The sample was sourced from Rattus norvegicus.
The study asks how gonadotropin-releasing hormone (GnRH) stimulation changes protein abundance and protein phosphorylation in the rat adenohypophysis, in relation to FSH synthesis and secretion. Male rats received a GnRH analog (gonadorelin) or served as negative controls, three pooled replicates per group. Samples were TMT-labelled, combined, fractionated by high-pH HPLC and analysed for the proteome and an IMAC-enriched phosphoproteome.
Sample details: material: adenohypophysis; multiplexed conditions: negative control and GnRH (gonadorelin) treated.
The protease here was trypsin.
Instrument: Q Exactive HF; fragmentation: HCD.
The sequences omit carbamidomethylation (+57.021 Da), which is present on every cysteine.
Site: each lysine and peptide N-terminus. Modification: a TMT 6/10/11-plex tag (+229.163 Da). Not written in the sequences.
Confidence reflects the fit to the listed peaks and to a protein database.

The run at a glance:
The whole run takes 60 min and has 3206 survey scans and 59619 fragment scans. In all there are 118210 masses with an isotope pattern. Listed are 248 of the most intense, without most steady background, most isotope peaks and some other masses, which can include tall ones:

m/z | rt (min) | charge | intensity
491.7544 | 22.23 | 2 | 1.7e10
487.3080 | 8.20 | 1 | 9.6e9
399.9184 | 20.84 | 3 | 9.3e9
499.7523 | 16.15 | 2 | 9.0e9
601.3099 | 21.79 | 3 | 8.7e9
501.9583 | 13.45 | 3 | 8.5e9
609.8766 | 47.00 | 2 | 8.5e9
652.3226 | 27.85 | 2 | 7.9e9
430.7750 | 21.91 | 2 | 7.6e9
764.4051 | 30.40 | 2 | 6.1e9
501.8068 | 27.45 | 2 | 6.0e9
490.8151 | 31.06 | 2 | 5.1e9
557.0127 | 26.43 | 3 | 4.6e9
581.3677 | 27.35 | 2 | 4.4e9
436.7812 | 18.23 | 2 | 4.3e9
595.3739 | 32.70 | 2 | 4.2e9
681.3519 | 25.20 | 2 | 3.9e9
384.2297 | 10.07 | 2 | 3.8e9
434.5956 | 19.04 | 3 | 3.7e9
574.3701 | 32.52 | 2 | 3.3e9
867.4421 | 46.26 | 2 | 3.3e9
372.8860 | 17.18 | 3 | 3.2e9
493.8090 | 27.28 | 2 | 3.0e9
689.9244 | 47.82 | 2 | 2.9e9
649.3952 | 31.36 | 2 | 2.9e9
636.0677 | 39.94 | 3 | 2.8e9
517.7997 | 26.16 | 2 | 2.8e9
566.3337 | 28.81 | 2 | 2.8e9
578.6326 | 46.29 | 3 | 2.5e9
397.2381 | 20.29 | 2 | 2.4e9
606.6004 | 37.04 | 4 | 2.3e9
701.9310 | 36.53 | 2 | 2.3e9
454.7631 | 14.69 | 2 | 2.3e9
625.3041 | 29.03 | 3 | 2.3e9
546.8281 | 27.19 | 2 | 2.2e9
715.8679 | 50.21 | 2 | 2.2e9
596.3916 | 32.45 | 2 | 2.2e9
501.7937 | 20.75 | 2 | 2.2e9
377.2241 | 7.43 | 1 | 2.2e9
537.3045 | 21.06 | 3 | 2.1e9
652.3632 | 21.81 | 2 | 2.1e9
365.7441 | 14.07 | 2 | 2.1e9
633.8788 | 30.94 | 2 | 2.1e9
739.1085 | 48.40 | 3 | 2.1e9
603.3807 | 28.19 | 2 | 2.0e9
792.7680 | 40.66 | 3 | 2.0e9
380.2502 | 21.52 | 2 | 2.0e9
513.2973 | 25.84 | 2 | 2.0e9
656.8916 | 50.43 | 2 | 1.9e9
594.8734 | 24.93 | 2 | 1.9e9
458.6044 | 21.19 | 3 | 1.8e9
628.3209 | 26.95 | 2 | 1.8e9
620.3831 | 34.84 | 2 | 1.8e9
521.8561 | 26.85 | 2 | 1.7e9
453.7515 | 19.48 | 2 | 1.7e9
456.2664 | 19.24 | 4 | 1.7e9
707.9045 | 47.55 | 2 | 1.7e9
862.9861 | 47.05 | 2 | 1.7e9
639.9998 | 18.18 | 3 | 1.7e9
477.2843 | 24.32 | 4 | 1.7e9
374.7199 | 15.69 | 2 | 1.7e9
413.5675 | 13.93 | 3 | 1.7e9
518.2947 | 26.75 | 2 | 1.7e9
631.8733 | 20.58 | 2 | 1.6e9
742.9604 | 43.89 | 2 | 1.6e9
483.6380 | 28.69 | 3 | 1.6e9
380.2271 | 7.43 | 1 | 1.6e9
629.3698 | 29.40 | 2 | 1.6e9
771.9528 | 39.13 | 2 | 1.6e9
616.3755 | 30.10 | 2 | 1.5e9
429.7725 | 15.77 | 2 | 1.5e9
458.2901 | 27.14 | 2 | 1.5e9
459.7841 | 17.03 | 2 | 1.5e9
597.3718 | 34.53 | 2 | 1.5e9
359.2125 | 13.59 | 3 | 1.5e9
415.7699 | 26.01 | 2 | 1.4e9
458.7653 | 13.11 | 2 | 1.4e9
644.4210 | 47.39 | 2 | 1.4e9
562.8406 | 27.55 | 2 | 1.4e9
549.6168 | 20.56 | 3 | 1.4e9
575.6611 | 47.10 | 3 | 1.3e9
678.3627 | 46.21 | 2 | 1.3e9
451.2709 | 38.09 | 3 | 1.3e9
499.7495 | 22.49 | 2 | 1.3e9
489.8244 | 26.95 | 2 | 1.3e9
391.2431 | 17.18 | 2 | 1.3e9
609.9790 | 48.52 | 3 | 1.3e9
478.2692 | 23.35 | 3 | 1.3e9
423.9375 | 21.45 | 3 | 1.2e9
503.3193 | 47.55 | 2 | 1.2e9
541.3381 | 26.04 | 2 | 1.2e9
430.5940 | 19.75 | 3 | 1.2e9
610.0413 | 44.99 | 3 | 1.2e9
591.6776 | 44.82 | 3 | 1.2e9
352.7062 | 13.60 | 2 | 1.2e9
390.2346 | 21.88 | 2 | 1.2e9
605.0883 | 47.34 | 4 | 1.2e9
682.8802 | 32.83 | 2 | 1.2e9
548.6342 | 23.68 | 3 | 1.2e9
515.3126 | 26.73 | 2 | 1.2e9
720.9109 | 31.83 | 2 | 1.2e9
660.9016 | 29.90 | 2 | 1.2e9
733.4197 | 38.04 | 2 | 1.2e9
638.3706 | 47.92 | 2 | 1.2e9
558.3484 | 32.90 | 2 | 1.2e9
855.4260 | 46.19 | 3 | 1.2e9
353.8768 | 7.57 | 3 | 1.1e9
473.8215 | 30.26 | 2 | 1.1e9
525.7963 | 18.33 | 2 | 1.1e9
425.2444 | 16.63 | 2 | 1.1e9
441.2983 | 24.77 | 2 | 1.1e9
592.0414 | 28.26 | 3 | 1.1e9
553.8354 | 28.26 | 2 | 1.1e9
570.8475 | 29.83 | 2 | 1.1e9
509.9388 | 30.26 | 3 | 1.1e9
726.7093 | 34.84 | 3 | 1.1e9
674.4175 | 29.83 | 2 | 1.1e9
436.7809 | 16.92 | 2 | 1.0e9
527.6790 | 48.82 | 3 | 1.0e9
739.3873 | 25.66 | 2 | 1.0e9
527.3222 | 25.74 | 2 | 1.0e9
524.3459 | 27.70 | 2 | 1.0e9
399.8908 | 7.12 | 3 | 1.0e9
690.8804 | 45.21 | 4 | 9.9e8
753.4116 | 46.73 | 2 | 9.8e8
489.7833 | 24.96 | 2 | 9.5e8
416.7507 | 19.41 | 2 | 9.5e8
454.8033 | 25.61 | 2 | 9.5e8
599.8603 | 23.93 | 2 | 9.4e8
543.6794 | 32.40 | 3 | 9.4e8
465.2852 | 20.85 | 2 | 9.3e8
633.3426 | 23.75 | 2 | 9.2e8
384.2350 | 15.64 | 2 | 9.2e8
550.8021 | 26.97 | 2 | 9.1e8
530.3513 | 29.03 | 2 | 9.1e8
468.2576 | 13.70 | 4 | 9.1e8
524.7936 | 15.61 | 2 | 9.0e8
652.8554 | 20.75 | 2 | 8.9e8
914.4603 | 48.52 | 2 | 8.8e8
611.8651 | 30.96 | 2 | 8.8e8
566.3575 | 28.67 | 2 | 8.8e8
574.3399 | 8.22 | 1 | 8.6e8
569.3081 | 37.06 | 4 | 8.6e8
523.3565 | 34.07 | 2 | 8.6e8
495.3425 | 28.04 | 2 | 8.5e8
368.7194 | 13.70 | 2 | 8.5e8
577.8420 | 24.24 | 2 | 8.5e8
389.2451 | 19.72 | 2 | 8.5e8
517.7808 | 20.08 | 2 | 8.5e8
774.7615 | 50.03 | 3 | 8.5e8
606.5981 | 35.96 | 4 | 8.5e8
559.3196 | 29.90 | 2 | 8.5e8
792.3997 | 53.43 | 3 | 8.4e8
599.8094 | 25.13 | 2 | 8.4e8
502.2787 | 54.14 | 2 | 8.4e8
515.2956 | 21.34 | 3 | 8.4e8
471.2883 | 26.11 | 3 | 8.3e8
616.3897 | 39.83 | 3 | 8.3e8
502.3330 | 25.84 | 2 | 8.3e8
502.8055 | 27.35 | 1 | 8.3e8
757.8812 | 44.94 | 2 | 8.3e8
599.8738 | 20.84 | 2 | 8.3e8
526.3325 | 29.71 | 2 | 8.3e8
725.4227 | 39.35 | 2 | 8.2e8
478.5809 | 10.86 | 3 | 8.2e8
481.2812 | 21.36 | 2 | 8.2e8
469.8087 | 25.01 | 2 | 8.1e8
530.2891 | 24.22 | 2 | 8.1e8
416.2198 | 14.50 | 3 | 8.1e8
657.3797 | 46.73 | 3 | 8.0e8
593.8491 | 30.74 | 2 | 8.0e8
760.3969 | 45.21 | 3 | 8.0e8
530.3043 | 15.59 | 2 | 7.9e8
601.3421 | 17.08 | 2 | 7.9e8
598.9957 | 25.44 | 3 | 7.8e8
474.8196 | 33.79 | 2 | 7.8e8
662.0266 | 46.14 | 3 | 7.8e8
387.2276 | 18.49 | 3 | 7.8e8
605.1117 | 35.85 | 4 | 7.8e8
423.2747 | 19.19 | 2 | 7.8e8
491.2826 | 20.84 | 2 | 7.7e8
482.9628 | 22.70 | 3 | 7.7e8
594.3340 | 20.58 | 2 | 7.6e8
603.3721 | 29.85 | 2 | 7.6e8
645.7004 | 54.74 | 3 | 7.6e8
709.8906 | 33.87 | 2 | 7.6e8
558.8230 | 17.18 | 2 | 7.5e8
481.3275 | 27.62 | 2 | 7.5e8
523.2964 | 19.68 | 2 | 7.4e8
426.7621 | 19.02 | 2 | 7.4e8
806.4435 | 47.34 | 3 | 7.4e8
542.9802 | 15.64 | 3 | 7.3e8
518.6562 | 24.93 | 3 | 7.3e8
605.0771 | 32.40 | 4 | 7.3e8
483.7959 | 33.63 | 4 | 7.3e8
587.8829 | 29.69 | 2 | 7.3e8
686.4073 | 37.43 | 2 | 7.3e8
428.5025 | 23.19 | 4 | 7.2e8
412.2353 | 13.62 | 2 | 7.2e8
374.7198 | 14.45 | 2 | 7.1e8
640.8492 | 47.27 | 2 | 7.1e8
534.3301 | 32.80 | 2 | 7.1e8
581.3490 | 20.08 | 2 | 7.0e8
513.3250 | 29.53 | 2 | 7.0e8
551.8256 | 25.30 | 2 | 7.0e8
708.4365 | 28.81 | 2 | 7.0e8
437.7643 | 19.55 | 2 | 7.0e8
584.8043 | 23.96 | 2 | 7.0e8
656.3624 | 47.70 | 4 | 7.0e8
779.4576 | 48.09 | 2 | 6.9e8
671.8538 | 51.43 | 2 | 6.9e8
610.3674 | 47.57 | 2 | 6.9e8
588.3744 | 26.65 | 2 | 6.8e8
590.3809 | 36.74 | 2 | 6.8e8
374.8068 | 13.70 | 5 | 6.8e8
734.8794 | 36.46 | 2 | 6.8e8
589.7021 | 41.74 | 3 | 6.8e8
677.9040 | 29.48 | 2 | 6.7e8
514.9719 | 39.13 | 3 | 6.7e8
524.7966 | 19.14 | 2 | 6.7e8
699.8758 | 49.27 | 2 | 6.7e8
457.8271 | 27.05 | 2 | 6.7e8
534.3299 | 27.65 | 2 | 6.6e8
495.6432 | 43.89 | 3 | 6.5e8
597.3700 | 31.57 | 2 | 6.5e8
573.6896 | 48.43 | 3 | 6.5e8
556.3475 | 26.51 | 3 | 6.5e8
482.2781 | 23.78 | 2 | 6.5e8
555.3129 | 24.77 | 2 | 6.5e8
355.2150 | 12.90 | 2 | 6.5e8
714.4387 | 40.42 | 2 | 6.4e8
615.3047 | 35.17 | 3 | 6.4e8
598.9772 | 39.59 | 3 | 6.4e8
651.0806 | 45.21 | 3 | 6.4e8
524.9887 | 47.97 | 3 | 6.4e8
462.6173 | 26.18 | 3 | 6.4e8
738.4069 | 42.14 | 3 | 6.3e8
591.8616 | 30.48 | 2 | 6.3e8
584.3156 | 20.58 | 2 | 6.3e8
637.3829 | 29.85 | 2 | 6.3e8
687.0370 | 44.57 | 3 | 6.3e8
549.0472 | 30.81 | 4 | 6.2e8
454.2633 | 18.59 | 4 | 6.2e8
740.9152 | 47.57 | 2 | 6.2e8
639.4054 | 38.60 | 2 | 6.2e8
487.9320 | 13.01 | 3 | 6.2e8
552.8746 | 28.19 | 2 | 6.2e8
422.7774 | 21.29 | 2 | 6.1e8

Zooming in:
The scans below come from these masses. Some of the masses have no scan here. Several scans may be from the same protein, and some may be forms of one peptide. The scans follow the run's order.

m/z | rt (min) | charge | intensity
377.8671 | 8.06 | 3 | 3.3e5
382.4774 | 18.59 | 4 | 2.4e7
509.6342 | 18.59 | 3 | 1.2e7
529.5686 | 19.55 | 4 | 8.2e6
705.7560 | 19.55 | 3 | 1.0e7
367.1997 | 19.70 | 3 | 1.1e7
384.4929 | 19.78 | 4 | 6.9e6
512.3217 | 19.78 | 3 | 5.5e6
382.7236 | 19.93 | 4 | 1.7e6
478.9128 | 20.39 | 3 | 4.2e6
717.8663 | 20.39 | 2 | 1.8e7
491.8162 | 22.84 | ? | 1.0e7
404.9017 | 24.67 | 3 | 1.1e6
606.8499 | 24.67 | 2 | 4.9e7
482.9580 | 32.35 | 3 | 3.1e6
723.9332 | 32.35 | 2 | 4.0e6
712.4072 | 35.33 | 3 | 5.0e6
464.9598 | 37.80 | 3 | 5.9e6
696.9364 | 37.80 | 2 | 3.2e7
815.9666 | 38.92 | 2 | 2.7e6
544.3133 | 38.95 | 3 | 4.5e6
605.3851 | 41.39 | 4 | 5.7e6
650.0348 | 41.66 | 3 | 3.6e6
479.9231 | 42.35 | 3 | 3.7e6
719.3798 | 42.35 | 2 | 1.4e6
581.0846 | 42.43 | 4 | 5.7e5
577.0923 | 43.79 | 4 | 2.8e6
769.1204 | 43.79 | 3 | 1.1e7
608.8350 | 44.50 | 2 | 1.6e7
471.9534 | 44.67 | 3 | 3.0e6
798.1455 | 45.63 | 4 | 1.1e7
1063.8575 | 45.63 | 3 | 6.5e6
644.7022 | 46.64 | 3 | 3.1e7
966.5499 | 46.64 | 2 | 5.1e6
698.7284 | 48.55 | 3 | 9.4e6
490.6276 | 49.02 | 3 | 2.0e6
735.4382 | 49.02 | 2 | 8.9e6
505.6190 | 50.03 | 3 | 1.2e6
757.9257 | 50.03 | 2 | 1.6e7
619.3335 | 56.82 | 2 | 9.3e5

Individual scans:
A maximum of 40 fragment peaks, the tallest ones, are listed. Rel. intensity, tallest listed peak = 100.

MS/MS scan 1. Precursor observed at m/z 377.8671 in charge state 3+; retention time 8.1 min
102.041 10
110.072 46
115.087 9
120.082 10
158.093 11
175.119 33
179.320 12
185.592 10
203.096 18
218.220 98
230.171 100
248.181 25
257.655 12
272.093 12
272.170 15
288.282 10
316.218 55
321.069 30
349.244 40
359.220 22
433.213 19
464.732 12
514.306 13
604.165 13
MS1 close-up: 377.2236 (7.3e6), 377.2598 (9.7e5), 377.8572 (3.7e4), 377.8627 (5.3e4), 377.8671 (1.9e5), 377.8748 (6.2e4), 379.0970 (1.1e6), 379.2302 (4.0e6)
Top hit: no reliable match

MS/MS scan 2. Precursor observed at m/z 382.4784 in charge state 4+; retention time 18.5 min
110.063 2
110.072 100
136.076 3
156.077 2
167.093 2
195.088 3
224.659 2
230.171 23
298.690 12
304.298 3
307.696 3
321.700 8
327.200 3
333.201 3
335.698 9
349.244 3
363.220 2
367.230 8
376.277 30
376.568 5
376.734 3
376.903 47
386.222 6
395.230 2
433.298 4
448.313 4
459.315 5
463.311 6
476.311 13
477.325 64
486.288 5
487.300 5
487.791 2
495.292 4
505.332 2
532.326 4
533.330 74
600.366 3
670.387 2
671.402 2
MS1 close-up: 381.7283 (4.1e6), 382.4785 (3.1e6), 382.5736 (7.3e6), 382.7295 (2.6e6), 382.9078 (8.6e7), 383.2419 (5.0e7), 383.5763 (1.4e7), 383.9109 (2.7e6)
Top hit: HLANYVHSK (95%)
Source protein: Alpha-galactosidase (Gla, A0ABK0LNX9)
What each peak is: imm H = 110.07, imm Y = 136.08, intact tag = 230.17, b4++ = 333.20, b1 = 367.23, y1 = 376.28, y2 = 463.31, y3 = 600.37

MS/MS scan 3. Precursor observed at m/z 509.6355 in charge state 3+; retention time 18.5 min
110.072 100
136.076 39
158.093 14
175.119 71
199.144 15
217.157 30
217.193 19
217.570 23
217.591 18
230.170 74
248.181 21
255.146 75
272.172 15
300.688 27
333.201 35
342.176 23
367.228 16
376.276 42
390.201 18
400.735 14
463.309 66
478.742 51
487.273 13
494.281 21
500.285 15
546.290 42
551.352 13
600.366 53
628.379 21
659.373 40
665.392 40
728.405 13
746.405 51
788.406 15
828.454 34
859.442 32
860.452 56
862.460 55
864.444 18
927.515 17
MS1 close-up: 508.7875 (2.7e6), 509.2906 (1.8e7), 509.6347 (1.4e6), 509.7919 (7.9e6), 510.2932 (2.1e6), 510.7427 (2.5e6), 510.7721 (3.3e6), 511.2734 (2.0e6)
Same neutral mass as scan 2, at another charge and at about the same time. Recurring here: that scan's b1, b4++, y1, y2 and y3.
Top hit: HLANYVHSK (99%)
Source protein: Alpha-galactosidase (Gla, A0ABK0LNX9)
What each peak is: imm H = 110.07, imm Y = 136.08, intact tag = 230.17, y3++ = 300.69, b4++ = 333.20, b1 = 367.23, y1 = 376.28, y2 = 463.31, b3 = 551.35, y3 = 600.37, b4 = 665.39, b5 = 828.45, b6 = 927.52

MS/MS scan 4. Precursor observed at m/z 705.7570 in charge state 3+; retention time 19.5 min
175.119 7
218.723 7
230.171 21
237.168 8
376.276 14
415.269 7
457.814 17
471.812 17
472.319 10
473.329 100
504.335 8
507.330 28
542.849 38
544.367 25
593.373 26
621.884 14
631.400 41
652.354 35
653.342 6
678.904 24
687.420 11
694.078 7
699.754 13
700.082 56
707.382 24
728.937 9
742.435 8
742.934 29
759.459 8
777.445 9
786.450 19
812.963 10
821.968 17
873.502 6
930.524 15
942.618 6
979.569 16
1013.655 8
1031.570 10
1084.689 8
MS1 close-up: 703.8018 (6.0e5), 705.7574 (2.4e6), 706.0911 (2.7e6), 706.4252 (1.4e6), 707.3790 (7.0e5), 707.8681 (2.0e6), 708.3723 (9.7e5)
Top hit: KGQGIAATGNQSAPK (99%)
Source protein: peptidylprolyl isomerase (Fkbp15, A0A8I6A7U0)
What each peak is: intact tag = 230.17, y2++ = 237.17, y1 = 376.28, b4++ = 415.27, b5++ = 471.81, y2 = 473.33, b6++ = 507.33, b7++ = 542.85, y3 = 544.37, b8++ = 593.37, b9++ = 621.88, y4 = 631.40, b10++ = 678.90, precursor-H2O+++ = 699.75, precursor-NH3+++ = 700.08, y5-NH3 = 742.44, b11++ = 742.93, y5 = 759.46, b12-H2O++ = 777.45, b12++ = 786.45, b13-H2O++ = 812.96, b13++ = 821.97, y6 = 873.50, y7 = 930.52, b5 = 942.62, b6 = 1013.66, y8 = 1031.57, b7 = 1084.69

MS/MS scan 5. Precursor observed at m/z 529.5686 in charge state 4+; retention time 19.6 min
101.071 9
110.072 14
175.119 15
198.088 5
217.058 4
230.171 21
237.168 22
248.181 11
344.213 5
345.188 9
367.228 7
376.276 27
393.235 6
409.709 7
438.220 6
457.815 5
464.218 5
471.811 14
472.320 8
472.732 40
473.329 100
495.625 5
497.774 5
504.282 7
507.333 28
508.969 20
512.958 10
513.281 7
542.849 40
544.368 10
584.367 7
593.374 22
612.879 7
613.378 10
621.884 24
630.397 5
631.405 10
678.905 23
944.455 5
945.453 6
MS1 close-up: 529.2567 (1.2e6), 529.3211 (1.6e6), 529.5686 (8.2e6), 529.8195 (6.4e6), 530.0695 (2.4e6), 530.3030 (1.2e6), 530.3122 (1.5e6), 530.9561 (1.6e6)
Same neutral mass as scan 4, in a different charge state and at about the same time. Shared peaks include scan 4's b8++, b9++, b10++, y1, y2, y2++, y3 and y4.
Top hit: KGQGIAATGNQSAPK (99%)
Source protein: peptidylprolyl isomerase (Fkbp15, A0A8I6A7U0)
What each peak is: imm Q = 101.07, intact tag = 230.17, y2++ = 237.17, y1 = 376.28, b5++ = 471.81, y2 = 473.33, b6++ = 507.33, b7++ = 542.85, y3 = 544.37, b8-H2O++ = 584.37, b8++ = 593.37, b9-H2O++ = 612.88, b9-H2O++ iso1 = 613.38, b9++ = 621.88, y4 = 631.41, b10++ = 678.91

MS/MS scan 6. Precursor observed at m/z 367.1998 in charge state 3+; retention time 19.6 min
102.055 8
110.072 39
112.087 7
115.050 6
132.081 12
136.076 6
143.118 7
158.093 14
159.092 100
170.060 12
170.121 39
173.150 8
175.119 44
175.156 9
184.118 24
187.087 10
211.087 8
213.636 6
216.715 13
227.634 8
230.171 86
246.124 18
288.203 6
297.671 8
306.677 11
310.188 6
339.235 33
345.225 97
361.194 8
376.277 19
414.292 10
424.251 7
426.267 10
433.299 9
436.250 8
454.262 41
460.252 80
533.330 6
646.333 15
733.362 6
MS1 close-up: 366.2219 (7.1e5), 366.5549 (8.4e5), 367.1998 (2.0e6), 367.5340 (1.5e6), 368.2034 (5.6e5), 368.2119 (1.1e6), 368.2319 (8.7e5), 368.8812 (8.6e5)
Top hit: HSWDGLR (99%)
Source protein: dipeptidyl-peptidase IV (Dpp9, A0A8I6GBE0)
What each peak is: imm H = 110.07, imm R-NH3 = 112.09, y1-NH3 = 158.09, imm W = 159.09, y1 = 175.12, b1++ = 184.12, b2++ = 227.63, intact tag = 230.17, y2 = 288.20, a1 = 339.24, y3 = 345.23, precursor-H2O+++ = 361.19, a2 = 426.27, b2-H2O = 436.25, b2 = 454.26, y4 = 460.25, y5 = 646.33, y6 = 733.36

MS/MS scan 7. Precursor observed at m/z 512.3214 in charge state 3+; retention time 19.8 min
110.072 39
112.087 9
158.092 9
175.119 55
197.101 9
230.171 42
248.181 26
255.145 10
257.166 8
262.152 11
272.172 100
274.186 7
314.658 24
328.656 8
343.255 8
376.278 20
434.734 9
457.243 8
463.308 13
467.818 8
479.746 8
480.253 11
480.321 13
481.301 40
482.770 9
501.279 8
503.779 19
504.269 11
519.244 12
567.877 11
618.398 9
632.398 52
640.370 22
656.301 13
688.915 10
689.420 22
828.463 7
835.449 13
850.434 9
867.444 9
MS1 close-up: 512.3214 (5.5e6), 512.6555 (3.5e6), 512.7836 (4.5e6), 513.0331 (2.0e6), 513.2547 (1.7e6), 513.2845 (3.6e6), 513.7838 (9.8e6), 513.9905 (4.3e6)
Top hit: LKPHSLEPR (99%)
Source protein: Unk zinc finger (Unk, D3ZV40)
What each peak is: imm H = 110.07, imm R-NH3 = 112.09, y1-NH3 = 158.09, y1 = 175.12, intact tag = 230.17, y2-NH3 = 255.15, y2 = 272.17, b1 = 343.26, b4++ = 467.82, b6++ = 567.88, b7++ = 632.40, y7 = 835.45

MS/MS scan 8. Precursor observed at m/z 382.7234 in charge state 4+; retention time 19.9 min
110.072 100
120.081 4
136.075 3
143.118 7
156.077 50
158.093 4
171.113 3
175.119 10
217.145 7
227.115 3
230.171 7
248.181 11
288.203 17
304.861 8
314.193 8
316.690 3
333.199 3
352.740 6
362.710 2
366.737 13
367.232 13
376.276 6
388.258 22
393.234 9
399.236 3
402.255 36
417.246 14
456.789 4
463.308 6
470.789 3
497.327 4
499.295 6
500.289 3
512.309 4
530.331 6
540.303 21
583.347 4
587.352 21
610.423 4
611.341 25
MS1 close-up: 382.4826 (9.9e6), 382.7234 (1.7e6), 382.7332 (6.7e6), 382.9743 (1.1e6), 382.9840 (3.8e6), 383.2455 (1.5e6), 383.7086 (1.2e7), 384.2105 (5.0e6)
Top hit: unknown

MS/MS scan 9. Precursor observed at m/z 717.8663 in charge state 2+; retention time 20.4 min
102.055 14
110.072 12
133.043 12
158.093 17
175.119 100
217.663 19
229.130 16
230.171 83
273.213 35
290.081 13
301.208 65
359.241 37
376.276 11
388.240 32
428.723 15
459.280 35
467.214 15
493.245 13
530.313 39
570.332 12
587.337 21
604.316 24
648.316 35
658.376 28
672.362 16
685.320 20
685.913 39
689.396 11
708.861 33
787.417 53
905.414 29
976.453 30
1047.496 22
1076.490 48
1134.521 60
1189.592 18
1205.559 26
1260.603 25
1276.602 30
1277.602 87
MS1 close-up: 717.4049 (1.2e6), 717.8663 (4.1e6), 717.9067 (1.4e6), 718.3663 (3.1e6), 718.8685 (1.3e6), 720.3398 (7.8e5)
Top hit: ASAAGAECELAR (99%)
Source protein: Unk zinc finger (Unk, D3ZV40)
What each peak is: imm E = 102.06, imm C(cam) = 133.04, y1-NH3 = 158.09, y1 = 175.12, y2-NH3 = 229.13, intact tag = 230.17, a1 = 273.21, int(EC) = 290.08, b1 = 301.21, y3 = 359.24, b2 = 388.24, b3 = 459.28, b4 = 530.31, b5 = 587.34, y5 = 648.32, b6 = 658.38, precursor-H2O++ = 708.86, b7 = 787.42, y8 = 905.41, y9 = 976.45, y10 = 1047.50, b9 = 1076.49, y11 = 1134.52, b11 = 1260.60

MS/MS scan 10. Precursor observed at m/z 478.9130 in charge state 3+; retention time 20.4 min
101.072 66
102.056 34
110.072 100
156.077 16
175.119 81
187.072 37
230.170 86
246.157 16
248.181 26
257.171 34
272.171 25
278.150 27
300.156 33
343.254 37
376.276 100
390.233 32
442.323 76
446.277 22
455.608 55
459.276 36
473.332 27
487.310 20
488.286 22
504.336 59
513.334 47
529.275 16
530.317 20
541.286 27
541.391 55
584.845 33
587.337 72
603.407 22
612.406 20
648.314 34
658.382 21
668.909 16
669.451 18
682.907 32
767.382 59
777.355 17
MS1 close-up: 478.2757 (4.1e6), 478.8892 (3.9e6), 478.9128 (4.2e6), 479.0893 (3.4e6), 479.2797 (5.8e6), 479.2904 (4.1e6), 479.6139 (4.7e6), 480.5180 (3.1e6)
The same neutral mass as scan 9, at another charge and at about the same time. Shared peaks include scan 9's b3, b4, b5, b6, y1 and y5.
Top hit: ASAAGAECELAR (99%)
Source protein: Unk zinc finger (Unk, D3ZV40)
What each peak is: imm E = 102.06, y1 = 175.12, intact tag = 230.17, y2 = 246.16, b3 = 459.28, y4 = 488.29, b4 = 530.32, b5 = 587.34, y5 = 648.31, b6 = 658.38, y6 = 777.36
Likely co-fragmented peptide: IVVQPETQHR (3+, m/z 479.28): b2 = 442.32, y4 = 541.29, b3 = 541.39, b4 = 669.45, y6 = 767.38

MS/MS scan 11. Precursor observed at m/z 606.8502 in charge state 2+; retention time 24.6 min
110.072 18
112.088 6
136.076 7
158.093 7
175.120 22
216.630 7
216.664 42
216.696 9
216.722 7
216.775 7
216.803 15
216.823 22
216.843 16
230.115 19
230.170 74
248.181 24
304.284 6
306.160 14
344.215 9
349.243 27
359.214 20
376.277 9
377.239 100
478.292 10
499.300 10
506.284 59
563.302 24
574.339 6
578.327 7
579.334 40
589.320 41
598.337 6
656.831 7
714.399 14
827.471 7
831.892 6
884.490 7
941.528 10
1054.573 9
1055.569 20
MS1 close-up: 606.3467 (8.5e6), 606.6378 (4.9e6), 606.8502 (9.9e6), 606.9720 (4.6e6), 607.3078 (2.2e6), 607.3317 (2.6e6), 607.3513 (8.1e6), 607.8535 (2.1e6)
Top hit: NLQEIGGPR (90%)
Source protein: Alpha-galactosidase (Gla, A0ABK0LNX9)
What each peak is: imm R-NH3 = 112.09, y1-NH3 = 158.09, y1 = 175.12, intact tag = 230.17, y6-NH3++ = 306.16, b1 = 344.22, y5 = 499.30, precursor-NH3++ = 598.34, b4 = 714.40, b7 = 941.53

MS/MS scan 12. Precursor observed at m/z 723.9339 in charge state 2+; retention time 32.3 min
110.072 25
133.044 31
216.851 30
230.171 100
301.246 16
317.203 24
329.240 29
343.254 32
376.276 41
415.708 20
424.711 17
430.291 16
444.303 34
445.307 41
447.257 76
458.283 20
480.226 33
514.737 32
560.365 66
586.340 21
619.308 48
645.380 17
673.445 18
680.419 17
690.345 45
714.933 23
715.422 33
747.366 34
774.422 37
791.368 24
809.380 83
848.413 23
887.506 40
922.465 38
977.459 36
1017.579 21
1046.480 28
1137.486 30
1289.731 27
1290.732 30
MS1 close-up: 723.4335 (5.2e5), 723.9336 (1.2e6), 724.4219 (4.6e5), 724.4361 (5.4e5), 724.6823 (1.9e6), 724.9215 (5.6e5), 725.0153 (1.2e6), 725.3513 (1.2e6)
Top hit: SISQELPSK (99%)
Source protein: Ubiquitin-associated protein 2 (Ubap2, A0A0G2JYI7)
What each peak is: intact tag = 230.17, b1 = 317.20, y1 = 376.28, b2 = 430.29, y3 = 560.37, b4 = 645.38, y4 = 673.45, precursor-H2O++ = 714.93, precursor-NH3++ = 715.42, b5 = 774.42, b6 = 887.51, y7 = 1017.58

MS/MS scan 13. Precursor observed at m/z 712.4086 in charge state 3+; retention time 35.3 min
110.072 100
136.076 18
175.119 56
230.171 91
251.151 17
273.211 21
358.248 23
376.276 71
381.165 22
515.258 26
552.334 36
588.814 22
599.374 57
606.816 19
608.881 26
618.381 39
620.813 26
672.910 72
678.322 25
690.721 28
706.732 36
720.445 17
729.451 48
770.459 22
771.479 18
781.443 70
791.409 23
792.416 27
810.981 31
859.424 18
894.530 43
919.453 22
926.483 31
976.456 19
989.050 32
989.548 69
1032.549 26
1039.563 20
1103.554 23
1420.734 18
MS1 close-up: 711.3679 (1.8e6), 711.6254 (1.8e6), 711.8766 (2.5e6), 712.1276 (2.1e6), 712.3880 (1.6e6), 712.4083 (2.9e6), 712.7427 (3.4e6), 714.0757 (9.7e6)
Top hit: AGKPYQLQIYPNER (99%)
Source protein: dipeptidyl-peptidase IV (Dpp9, A0A8I6GBE0)
What each peak is: imm Y = 136.08, y1 = 175.12, intact tag = 230.17, a1 = 273.21, b3++ = 358.25, y4 = 515.26, b6++ = 552.33, b7++ = 608.88, int(KPY) = 618.38, b8++ = 672.91, y5 = 678.32, precursor-NH3+++ = 706.73, b9-H2O++ = 720.45, b9++ = 729.45, y6 = 791.41, b10++ = 810.98, y7 = 919.45, y8 = 1032.55, y11 = 1420.73

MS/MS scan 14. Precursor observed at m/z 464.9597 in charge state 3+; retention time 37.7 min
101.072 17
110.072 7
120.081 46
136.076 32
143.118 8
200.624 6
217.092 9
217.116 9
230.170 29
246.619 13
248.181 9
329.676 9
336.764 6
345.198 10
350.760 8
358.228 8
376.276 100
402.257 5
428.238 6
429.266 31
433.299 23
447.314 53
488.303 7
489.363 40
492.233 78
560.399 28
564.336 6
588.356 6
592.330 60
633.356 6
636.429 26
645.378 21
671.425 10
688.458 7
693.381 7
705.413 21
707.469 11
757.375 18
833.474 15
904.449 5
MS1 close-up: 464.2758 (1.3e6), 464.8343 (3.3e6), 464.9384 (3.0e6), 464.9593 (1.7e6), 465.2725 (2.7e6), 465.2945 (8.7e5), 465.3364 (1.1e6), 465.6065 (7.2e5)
Top hit: QAYIQLAK (99%)
Source protein: Transcription factor A, mitochondrial (Tfam, Q91ZW1)
What each peak is: imm Q = 101.07, imm Y = 136.08, intact tag = 230.17, b1 = 358.23, y1 = 376.28, b2 = 429.27, y2 = 447.31, y3 = 560.40, a3 = 564.34, b3 = 592.33, y4-NH3 = 671.43, y4 = 688.46, b4 = 705.41, b5 = 833.47
Likely co-fragmented peptide: DM[Oxidation]PPAFIK (3+, m/z 464.94): y2 = 489.36, b2 = 492.23, y3 = 636.43, y4 = 707.47, b5 = 757.38, b6 = 904.45

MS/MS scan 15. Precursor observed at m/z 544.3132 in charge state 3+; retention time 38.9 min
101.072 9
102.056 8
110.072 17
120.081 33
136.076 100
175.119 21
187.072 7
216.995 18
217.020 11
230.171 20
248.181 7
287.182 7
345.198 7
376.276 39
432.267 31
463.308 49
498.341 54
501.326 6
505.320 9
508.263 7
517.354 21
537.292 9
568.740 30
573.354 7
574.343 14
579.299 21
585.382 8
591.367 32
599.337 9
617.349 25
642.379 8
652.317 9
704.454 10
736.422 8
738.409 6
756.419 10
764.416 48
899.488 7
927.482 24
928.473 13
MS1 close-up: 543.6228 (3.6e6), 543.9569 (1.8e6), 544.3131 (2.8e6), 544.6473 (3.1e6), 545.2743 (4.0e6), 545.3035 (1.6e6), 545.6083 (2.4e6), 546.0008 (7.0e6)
Top hit: SVGGSFYLQSK (99%)
Source protein: Presequence translocase associated motor 16 (Pam16, A0A8I5ZMD9)
What each peak is: imm Q = 101.07, imm F = 120.08, imm Y = 136.08, intact tag = 230.17, y3-H2O++ = 287.18, y1 = 376.28, y2 = 463.31, y3-H2O = 573.35, y3-NH3 = 574.34, y3 = 591.37, b5-H2O = 599.34, b5 = 617.35, y4 = 704.45, a6 = 736.42, b6 = 764.42, a7 = 899.49, b7 = 927.48

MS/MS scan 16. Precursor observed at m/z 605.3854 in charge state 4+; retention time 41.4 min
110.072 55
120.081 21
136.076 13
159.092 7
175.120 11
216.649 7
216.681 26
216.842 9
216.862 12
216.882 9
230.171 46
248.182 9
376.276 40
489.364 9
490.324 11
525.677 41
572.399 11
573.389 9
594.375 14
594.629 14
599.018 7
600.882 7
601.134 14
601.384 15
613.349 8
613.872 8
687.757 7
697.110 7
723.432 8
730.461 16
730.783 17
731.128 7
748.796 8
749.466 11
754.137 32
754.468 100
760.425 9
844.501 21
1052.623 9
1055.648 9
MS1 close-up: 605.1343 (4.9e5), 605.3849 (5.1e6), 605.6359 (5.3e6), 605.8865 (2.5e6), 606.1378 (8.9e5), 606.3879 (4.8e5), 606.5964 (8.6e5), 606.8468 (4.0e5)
Top hit: TATILDKLQKENK (55%)
Source protein: CD63 antigen (Cd63, P28648), if the peptide is right
What each peak is: intact tag = 230.17, y1 = 376.28, y2 = 490.32, y7+++ = 525.68, precursor-H2O++++ = 600.88, precursor-NH3++++ = 601.13, b7++ = 601.38, b6 = 844.50

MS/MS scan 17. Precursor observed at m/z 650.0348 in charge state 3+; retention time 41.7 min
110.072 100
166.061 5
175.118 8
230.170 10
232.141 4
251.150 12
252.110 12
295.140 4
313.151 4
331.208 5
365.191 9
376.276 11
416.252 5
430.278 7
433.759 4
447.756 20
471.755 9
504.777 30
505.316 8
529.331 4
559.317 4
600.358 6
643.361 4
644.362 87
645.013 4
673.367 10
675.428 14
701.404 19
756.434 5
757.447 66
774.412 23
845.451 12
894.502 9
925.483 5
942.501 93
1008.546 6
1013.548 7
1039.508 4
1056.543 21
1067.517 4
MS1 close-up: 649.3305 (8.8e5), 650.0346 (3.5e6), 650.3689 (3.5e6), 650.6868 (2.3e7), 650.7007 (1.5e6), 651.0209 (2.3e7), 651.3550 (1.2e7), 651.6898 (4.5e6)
Top hit: EQLTPSQLM[Oxidation]GLEK (99%)
Source protein: Transcription factor A, mitochondrial (Tfam, Q91ZW1)
What each peak is: intact tag = 230.17, int(PSQ-H2O) = 295.14, int(PSQ) = 313.15, y1 = 376.28, y2 = 505.32, b3 = 600.36, precursor-NH3+++ = 644.36, y4 = 675.43, b4 = 701.40, b7 = 1013.55
Likely co-fragmented peptide: WIDIHNPATNEVVGR (3+, m/z 650.69): y1 = 175.12, y2 = 232.14, y3 = 331.21, y4 = 430.28, b2 = 529.33, y5 = 559.32, y6 = 673.37, b4 = 757.45, y7 = 774.41, y8 = 845.45, b5 = 894.50, y9 = 942.50, b6 = 1008.55, y10 = 1056.54

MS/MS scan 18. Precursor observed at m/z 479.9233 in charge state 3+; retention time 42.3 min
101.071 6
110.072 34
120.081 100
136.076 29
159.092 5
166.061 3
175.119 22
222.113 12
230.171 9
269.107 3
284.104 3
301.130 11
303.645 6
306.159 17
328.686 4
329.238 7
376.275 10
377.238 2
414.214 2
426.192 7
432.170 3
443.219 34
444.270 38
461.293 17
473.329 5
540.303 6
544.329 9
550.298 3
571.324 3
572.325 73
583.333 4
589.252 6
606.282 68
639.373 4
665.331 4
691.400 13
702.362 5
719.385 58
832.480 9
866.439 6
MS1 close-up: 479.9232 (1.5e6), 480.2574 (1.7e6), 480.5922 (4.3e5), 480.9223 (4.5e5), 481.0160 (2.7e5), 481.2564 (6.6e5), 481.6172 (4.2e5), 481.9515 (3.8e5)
Top hit: VDQFLYHMR (99%)
Source protein: Hexokinase-2 (Hk2, P27881)
What each peak is: imm Q = 101.07, imm H = 110.07, imm F = 120.08, imm Y = 136.08, y1 = 175.12, y3++ = 222.11, intact tag = 230.17, int(HM) = 269.11, int(YH) = 301.13, y4++ = 303.65, y2 = 306.16, b1 = 329.24, int(LYH) = 414.21, y3-NH3 = 426.19, int(YHM) = 432.17, y3 = 443.22, b2 = 444.27, a3 = 544.33, b3 = 572.33, y4-NH3 = 589.25, y4 = 606.28, b4-NH3 = 702.36, precursor++ = 719.39, b5 = 832.48, y6 = 866.44

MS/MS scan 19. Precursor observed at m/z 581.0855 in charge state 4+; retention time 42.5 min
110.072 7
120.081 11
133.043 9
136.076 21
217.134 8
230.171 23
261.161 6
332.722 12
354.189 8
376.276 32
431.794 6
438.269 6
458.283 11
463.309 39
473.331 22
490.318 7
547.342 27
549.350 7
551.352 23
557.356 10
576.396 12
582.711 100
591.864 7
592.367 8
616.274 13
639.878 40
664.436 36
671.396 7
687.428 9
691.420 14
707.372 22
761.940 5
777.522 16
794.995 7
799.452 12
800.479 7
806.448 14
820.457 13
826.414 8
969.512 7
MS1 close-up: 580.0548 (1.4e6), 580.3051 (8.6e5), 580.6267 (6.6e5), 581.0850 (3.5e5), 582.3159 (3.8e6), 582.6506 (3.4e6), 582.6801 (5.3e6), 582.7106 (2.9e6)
Top hit: EVVNQPFPFGDKEK (99%)
Source protein: Inositol 1,4,5-trisphosphate-gated calcium channel ITPR2 (Itpr2, P29995)
What each peak is: imm F = 120.08, intact tag = 230.17, y1 = 376.28, y3++ = 431.79, b2 = 458.28, b3 = 557.36, y7++ = 639.88, b4 = 671.40, y9++ = 761.94, b5 = 799.45

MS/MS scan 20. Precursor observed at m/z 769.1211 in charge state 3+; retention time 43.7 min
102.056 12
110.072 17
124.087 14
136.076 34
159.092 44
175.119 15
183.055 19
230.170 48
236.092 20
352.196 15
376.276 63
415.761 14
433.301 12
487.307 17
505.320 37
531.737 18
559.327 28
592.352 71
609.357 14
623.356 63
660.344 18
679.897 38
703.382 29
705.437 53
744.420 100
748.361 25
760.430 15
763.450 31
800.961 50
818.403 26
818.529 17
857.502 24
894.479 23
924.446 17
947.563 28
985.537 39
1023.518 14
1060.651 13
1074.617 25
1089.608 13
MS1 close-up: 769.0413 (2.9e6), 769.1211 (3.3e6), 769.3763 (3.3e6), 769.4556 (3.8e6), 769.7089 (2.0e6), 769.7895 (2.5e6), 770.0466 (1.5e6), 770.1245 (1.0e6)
Top hit: KLCQEQLELLSEK (99%)
Source protein: Caspase activity and apoptosis inhibitor 1 (Caap1, G3V6Y7)
What each peak is: imm E = 102.06, intact tag = 230.17, y1 = 376.28, y2-H2O = 487.31, y2 = 505.32, b5++ = 559.33, y3 = 592.35, b6++ = 623.36, b7++ = 679.90, y4 = 705.44, b8++ = 744.42, precursor-NH3+++ = 763.45, b9++ = 800.96, b10++ = 857.50, y6 = 947.56, y7 = 1060.65

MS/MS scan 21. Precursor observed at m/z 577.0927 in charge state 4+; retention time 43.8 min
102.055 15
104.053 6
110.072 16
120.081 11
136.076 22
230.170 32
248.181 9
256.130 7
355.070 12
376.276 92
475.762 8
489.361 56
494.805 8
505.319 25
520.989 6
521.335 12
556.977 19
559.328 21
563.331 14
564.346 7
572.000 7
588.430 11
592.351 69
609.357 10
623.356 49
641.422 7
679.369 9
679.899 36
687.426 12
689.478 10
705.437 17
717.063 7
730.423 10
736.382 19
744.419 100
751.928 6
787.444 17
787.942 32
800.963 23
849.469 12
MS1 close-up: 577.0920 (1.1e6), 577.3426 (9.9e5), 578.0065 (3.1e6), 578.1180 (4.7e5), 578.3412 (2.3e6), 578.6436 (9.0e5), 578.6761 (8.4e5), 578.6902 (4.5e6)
Same neutral mass as scan 20, in a different charge state and at about the same time. Shared peaks include scan 20's b6++, b7++, b8++, b9++, y1, y2, y3 and y4.
Top hit: KLCQEQLELLSEK (99%)
Source protein: Caspase activity and apoptosis inhibitor 1 (Caap1, G3V6Y7)
What each peak is: imm E = 102.06, intact tag = 230.17, y1 = 376.28, b4++ = 494.81, y2 = 505.32, b5++ = 559.33, y3 = 592.35, b6++ = 623.36, b7++ = 679.90, y4-H2O = 687.43, y4 = 705.44, b8++ = 744.42, b9++ = 800.96

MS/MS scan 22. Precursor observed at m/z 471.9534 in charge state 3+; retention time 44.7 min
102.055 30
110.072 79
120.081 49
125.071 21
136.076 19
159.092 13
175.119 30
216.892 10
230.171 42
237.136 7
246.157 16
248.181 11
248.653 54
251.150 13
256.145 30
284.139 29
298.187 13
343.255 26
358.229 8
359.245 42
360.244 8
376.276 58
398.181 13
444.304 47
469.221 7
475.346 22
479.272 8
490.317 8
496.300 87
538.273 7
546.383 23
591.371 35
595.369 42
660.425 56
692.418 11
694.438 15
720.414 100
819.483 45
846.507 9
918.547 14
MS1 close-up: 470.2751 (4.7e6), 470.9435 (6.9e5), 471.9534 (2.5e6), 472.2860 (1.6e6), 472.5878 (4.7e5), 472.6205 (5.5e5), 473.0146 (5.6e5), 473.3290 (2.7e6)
Top hit: LTFEVVHLAR (99%)
Source protein: Inositol 1,4,5-trisphosphate-gated calcium channel ITPR2 (Itpr2, P29995)
What each peak is: imm E = 102.06, imm H = 110.07, imm F = 120.08, y1 = 175.12, intact tag = 230.17, int(VH) = 237.14, y2 = 246.16, y4++ = 248.65, int(HL) = 251.15, y5++ = 298.19, b1 = 343.26, y3 = 359.25, b2 = 444.30, y4-NH3 = 479.27, y4 = 496.30, b3 = 591.37, y5 = 595.37, a4 = 692.42, y6 = 694.44, b4 = 720.41, b5 = 819.48, b6 = 918.55

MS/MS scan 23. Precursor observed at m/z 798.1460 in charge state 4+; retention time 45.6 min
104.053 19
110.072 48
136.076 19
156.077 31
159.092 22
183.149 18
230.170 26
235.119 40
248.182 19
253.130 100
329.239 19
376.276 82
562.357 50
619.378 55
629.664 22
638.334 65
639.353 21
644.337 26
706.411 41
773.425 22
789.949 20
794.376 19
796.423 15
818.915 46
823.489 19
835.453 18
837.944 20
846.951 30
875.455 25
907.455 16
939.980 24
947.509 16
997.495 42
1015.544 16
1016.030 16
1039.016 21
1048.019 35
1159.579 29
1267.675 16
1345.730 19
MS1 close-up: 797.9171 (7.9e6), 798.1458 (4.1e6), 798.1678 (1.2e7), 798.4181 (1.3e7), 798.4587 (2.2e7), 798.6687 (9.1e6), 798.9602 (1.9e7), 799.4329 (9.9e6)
Top hit: DIANYNKEDDIEDTMEESGWK (99%)
Source protein: Transmembrane 9 superfamily member 4 (Tm9sf4, Q4KLL4)
What each peak is: imm M = 104.05, imm Y = 136.08, imm W = 159.09, intact tag = 230.17, y1 = 376.28, y2 = 562.36, y3 = 619.38, y4 = 706.41, b10++ = 818.92, y5 = 835.45, b11++ = 875.46, b12++ = 939.98, b13++ = 997.50, b14-H2O++ = 1039.02, b14++ = 1048.02

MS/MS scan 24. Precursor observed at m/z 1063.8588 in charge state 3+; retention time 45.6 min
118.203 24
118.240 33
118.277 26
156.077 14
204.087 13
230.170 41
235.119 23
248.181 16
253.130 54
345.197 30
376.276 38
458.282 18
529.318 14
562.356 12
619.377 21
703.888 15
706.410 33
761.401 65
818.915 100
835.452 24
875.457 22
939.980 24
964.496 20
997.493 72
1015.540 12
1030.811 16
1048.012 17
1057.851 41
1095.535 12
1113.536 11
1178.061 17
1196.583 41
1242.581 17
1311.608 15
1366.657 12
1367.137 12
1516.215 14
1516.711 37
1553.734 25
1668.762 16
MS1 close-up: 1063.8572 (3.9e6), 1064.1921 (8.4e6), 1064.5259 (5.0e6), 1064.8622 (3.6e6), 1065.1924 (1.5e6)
The same neutral mass as scan 23, at another charge and at about the same time. The peaks in common include scan 23's b12++, b13++, b14++, y1, y2, y3, y4 and y5.
Top hit: DIANYNKEDDIEDTMEESGWK (99%)
Source protein: Transmembrane 9 superfamily member 4 (Tm9sf4, Q4KLL4)
What each peak is: intact tag = 230.17, b1 = 345.20, y1 = 376.28, b2 = 458.28, b3 = 529.32, y2 = 562.36, y3 = 619.38, b8++ = 703.89, y4 = 706.41, b9++ = 761.40, b10++ = 818.92, y5 = 835.45, b11++ = 875.46, b12++ = 939.98, y6 = 964.50, b13++ = 997.49, b14++ = 1048.01, precursor-H2O+++ = 1057.85, y7 = 1095.54, b15++ = 1113.54, b16++ = 1178.06, y8 = 1196.58, b17++ = 1242.58, y9 = 1311.61, y11 = 1553.73, y12 = 1668.76

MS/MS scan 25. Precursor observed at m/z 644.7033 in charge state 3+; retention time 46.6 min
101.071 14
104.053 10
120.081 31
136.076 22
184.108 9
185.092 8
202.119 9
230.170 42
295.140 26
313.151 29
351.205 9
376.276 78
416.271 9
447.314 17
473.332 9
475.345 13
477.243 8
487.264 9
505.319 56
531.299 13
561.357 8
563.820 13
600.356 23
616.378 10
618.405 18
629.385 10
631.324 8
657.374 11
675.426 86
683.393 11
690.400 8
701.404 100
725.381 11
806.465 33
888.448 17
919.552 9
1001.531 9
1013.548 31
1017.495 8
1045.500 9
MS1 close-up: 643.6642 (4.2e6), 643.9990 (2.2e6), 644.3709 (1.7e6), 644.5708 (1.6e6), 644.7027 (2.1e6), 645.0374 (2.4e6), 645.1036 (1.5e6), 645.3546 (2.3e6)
Relative to scan 17, this peptide measures about 15.99 Da lighter. The peaks in common include that scan's b3, b4, b7, y1, y2 and y4.
Top hit: EQLTPSQLMGLEK (99%)
Source protein: Transcription factor A, mitochondrial (Tfam, Q91ZW1)
What each peak is: imm Q = 101.07, imm M = 104.05, int(PS) = 185.09, intact tag = 230.17, int(PSQ-H2O) = 295.14, int(PSQ) = 313.15, y1 = 376.28, y2 = 505.32, b3 = 600.36, y3 = 618.41, y4 = 675.43, b4-H2O = 683.39, b4 = 701.40, y5 = 806.47, y6 = 919.55, b7 = 1013.55

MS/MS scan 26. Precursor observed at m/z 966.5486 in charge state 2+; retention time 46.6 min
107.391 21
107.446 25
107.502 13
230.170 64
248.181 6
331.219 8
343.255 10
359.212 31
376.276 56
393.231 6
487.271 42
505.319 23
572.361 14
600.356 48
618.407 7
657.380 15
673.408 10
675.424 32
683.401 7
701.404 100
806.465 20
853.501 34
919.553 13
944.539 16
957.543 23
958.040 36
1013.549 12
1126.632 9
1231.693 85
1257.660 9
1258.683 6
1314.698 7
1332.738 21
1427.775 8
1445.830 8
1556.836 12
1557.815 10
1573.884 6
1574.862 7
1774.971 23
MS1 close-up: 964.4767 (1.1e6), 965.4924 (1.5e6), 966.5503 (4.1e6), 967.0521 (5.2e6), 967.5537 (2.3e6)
Same neutral mass as scan 25, at another charge and at about the same time. The peaks in common include that scan's b4, b7, y1, y2, y3, y4, y5 and y6.
Top hit: EQLTPSQLMGLEK (99%)
Source protein: Transcription factor A, mitochondrial (Tfam, Q91ZW1)
What each peak is: intact tag = 230.17, a1 = 331.22, b1 = 359.21, y1 = 376.28, b2 = 487.27, y2 = 505.32, a3 = 572.36, b3 = 600.36, y3 = 618.41, a4 = 673.41, y4 = 675.42, b4-H2O = 683.40, b4 = 701.40, y5 = 806.47, y6 = 919.55, precursor-H2O++ = 957.54, precursor-NH3++ = 958.04, b7 = 1013.55, b8 = 1126.63, y9 = 1231.69, b9 = 1257.66, b10 = 1314.70, y10 = 1332.74, b11 = 1427.78, y11 = 1445.83, b12 = 1556.84, y12 = 1573.88

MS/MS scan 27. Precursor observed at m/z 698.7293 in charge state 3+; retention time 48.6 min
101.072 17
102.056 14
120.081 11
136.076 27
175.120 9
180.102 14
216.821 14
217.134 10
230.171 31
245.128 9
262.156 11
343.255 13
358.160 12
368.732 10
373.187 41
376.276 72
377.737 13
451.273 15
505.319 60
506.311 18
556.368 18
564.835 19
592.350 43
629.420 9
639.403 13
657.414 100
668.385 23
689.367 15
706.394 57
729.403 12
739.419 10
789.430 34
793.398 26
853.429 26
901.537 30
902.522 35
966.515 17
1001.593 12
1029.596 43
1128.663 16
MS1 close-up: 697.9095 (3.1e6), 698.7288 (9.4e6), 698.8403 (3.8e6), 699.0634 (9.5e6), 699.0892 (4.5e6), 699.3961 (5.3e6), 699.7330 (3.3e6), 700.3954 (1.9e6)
Top hit: IVNTPFQVLM[Oxidation]NSEK (99%)
Source protein: Transmembrane 9 superfamily member 4 (Tm9sf4, Q4KLL4)
What each peak is: imm Q = 101.07, imm E = 102.06, imm F = 120.08, int(PF-CO) = 217.13, intact tag = 230.17, int(PF) = 245.13, b1 = 343.26, int(PFQ) = 373.19, y1 = 376.28, y2 = 505.32, b3 = 556.37, y3 = 592.35, a4 = 629.42, b4-H2O = 639.40, b4 = 657.41, y4-NH3 = 689.37, y4 = 706.39, y5-CH4SO = 789.43, y5 = 853.43, b6 = 901.54, y6-CH4SO = 902.52, y6 = 966.52, a7 = 1001.59, b7 = 1029.60, b8 = 1128.66

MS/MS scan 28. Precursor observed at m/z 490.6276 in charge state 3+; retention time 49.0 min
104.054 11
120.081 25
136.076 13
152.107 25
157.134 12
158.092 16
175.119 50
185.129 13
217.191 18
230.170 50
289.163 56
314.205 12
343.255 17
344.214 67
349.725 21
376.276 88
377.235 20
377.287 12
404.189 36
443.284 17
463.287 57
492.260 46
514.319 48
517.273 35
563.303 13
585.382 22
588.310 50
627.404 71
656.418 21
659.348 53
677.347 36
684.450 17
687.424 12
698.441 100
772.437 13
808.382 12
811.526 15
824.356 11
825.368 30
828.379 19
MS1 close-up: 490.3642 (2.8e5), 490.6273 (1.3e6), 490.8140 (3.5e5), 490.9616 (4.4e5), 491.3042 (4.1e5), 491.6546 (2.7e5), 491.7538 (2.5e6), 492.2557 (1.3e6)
Top hit: NVALALAALDGGR (99%)
Source protein: 1-acylglycerol-3-phosphate O-acyltransferase 7 (Lysophosphatidic acid acyltransferase, eta) (Predicted) (Lpcat4, A6HP43)
What each peak is: int(AL-CO) = 157.13, y1-NH3 = 158.09, y1 = 175.12, int(AL) = 185.13, intact tag = 230.17, y3 = 289.16, b1 = 344.21, y4 = 404.19, b2 = 443.28, b3 = 514.32, y5 = 517.27, y6 = 588.31, b4 = 627.40, y7 = 659.35, b5 = 698.44, y8 = 772.44, b6 = 811.53

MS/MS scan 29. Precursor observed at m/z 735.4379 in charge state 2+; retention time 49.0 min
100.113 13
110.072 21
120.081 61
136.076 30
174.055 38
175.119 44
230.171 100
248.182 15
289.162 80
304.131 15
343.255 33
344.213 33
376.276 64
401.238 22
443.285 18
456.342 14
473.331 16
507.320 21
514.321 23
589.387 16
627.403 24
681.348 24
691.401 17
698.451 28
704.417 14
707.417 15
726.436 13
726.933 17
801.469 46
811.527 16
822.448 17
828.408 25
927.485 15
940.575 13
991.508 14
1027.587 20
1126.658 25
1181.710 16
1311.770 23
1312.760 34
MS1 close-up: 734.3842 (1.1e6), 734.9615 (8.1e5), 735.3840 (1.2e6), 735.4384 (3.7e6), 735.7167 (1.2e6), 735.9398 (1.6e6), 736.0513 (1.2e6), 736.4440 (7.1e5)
Same neutral mass as scan 28, in a different charge state and at about the same time. The peaks in common include that scan's b1, b2, b3, b4, b6, y1 and y3.
Top hit: NVALALAALDGGR (99%)
Source protein: 1-acylglycerol-3-phosphate O-acyltransferase 7 (Lysophosphatidic acid acyltransferase, eta) (Predicted) (Lpcat4, A6HP43)
What each peak is: y1 = 175.12, intact tag = 230.17, y3 = 289.16, b1 = 344.21, b2 = 443.29, b3 = 514.32, b4 = 627.40, precursor-H2O++ = 726.44, precursor-H2O++ iso1 = 726.93, b6 = 811.53, y11 = 1027.59, y12 = 1126.66, b10 = 1181.71

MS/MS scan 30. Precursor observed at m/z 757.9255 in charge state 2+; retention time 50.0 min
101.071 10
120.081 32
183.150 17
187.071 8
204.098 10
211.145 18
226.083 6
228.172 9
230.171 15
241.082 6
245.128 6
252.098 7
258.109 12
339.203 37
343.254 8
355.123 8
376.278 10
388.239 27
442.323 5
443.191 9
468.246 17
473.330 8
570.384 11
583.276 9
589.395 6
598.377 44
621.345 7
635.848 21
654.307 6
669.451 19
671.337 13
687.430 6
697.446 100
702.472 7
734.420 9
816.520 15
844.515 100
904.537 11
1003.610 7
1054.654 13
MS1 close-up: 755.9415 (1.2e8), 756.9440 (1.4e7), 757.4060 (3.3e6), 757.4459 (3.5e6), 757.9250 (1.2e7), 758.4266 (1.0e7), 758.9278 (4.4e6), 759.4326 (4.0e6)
Top hit: GTPLVFPLQENA (99%)
Source protein: Sodium/hydrogen exchanger (Slc9a7, A0ABK0LXD6)
What each peak is: imm Q = 101.07, imm F = 120.08, int(PL-CO) = 183.15, y2-NH3 = 187.07, y2 = 204.10, int(PL) = 211.15, intact tag = 230.17, int(FP) = 245.13, int(QE) = 258.11, int(PLQ) = 339.20, b2 = 388.24, y4-H2O = 443.19, int(PLQE) = 468.25, a4 = 570.38, b4 = 598.38, y6-NH3 = 654.31, a5 = 669.45, y6 = 671.34, b5 = 697.45, a6 = 816.52, b6 = 844.52, b8 = 1054.65

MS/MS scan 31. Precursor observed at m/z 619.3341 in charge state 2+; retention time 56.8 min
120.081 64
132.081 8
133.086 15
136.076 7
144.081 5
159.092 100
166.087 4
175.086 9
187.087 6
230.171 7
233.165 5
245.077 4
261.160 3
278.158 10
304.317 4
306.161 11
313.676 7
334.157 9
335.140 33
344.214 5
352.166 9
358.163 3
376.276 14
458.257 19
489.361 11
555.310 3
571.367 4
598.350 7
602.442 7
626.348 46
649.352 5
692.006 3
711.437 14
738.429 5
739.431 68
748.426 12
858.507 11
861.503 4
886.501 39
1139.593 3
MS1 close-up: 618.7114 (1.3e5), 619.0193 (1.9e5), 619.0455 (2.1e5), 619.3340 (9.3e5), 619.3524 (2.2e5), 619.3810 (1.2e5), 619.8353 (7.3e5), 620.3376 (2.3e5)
Top hit: NNPALFWF (99%)
Source protein: Inositol 1,4,5-trisphosphate-gated calcium channel ITPR2 (Itpr2, P29995)
What each peak is: imm F = 120.08, imm W = 159.09, y1 = 166.09, intact tag = 230.17, int(LF-CO) = 233.17, int(LF) = 261.16, y2-H2O = 334.16, b1 = 344.21, y2 = 352.17, b2 = 458.26, b3 = 555.31, a4 = 598.35, b4 = 626.35, a5 = 711.44, b5 = 739.43, a6 = 858.51, b6 = 886.50

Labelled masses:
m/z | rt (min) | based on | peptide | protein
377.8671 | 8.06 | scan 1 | no label | -
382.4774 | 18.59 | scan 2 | HLANYVHSK | Gla
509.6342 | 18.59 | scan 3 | HLANYVHSK | Gla
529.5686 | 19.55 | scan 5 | KGQGIAATGNQSAPK | Fkbp15
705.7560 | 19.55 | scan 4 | KGQGIAATGNQSAPK | Fkbp15
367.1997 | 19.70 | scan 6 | HSWDGLR | Dpp9
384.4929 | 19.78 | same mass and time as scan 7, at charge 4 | LKPHSLEPR | Unk
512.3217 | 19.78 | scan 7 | LKPHSLEPR | Unk
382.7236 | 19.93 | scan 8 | no label | -
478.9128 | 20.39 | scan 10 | ASAAGAECELAR | Unk
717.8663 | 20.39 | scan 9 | ASAAGAECELAR | Unk
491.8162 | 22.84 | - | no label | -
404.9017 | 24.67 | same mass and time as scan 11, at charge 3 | NLQEIGGPR | Gla
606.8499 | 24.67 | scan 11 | NLQEIGGPR | Gla
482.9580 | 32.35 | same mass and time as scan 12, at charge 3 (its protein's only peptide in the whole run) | SISQELPSK | Ubap2 (rests on one peptide)
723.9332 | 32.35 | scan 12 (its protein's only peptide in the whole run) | SISQELPSK | Ubap2 (rests on one peptide)
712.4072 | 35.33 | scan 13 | AGKPYQLQIYPNER | Dpp9
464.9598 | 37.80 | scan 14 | QAYIQLAK | Tfam
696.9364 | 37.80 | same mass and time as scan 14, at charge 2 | QAYIQLAK | Tfam
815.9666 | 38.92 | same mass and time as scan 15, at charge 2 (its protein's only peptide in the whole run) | SVGGSFYLQSK | Pam16 (rests on one peptide)
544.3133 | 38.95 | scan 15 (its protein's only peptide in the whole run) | SVGGSFYLQSK | Pam16 (rests on one peptide)
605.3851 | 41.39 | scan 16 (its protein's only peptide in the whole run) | TATILDKLQKENK (uncertain) | Cd63, if the peptide is right (rests on one peptide)
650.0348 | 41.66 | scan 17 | EQLTPSQLM[Oxidation]GLEK | Tfam
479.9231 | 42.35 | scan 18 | VDQFLYHMR | Hk2
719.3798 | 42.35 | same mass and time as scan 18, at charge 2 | VDQFLYHMR | Hk2
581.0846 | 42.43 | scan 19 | EVVNQPFPFGDKEK | Itpr2
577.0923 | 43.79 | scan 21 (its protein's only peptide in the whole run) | KLCQEQLELLSEK | Caap1 (rests on one peptide)
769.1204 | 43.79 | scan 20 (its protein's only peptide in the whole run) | KLCQEQLELLSEK | Caap1 (rests on one peptide)
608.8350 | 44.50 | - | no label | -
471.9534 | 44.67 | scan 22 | LTFEVVHLAR | Itpr2
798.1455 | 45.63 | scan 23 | DIANYNKEDDIEDTMEESGWK | Tm9sf4
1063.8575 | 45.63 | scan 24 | DIANYNKEDDIEDTMEESGWK | Tm9sf4
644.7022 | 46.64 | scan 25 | EQLTPSQLMGLEK | Tfam
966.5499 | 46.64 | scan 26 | EQLTPSQLMGLEK | Tfam
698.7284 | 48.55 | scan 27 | IVNTPFQVLM[Oxidation]NSEK | Tm9sf4
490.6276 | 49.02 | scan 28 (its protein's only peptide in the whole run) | NVALALAALDGGR | Lpcat4 (rests on one peptide)
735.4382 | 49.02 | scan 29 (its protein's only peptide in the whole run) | NVALALAALDGGR | Lpcat4 (rests on one peptide)
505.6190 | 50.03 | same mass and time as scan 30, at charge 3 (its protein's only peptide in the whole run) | GTPLVFPLQENA | Slc9a7 (rests on one peptide)
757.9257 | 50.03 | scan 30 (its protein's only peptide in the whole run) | GTPLVFPLQENA | Slc9a7 (rests on one peptide)
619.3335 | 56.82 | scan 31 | NNPALFWF | Itpr2

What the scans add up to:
- Scans 2, 3 and 11: 2 peptides of Alpha-galactosidase (Gla, A0ABK0LNX9). These scans cover residues 121-129 and 357-365 of its 423 residues.
- Scans 6 and 13: 2 peptides of dipeptidyl-peptidase IV (Dpp9, A0A8I6GBE0). These scans cover residues 127-133 and 924-937 of its 961 residues.
- Scans 7, 9 and 10: 2 peptides of Unk zinc finger (Unk, D3ZV40). These scans cover residues 526-534 and 777-788 of its 898 residues.
- Scans 14, 17, 25 and 26: 2 peptides of Transcription factor A, mitochondrial (Tfam, Q91ZW1). These scans cover residues 118-130 and 197-204 of its 244 residues.
- Scans 19, 22 and 31: 3 peptides of Inositol 1,4,5-trisphosphate-gated calcium channel ITPR2 (Itpr2, P29995). These scans cover residues 844-857, 860-869 and 2215-2222 of its 2701 residues.
- Scans 23, 24 and 27: 2 peptides of Transmembrane 9 superfamily member 4 (Tm9sf4, Q4KLL4). These scans cover residues 85-98 and 309-329 of its 643 residues.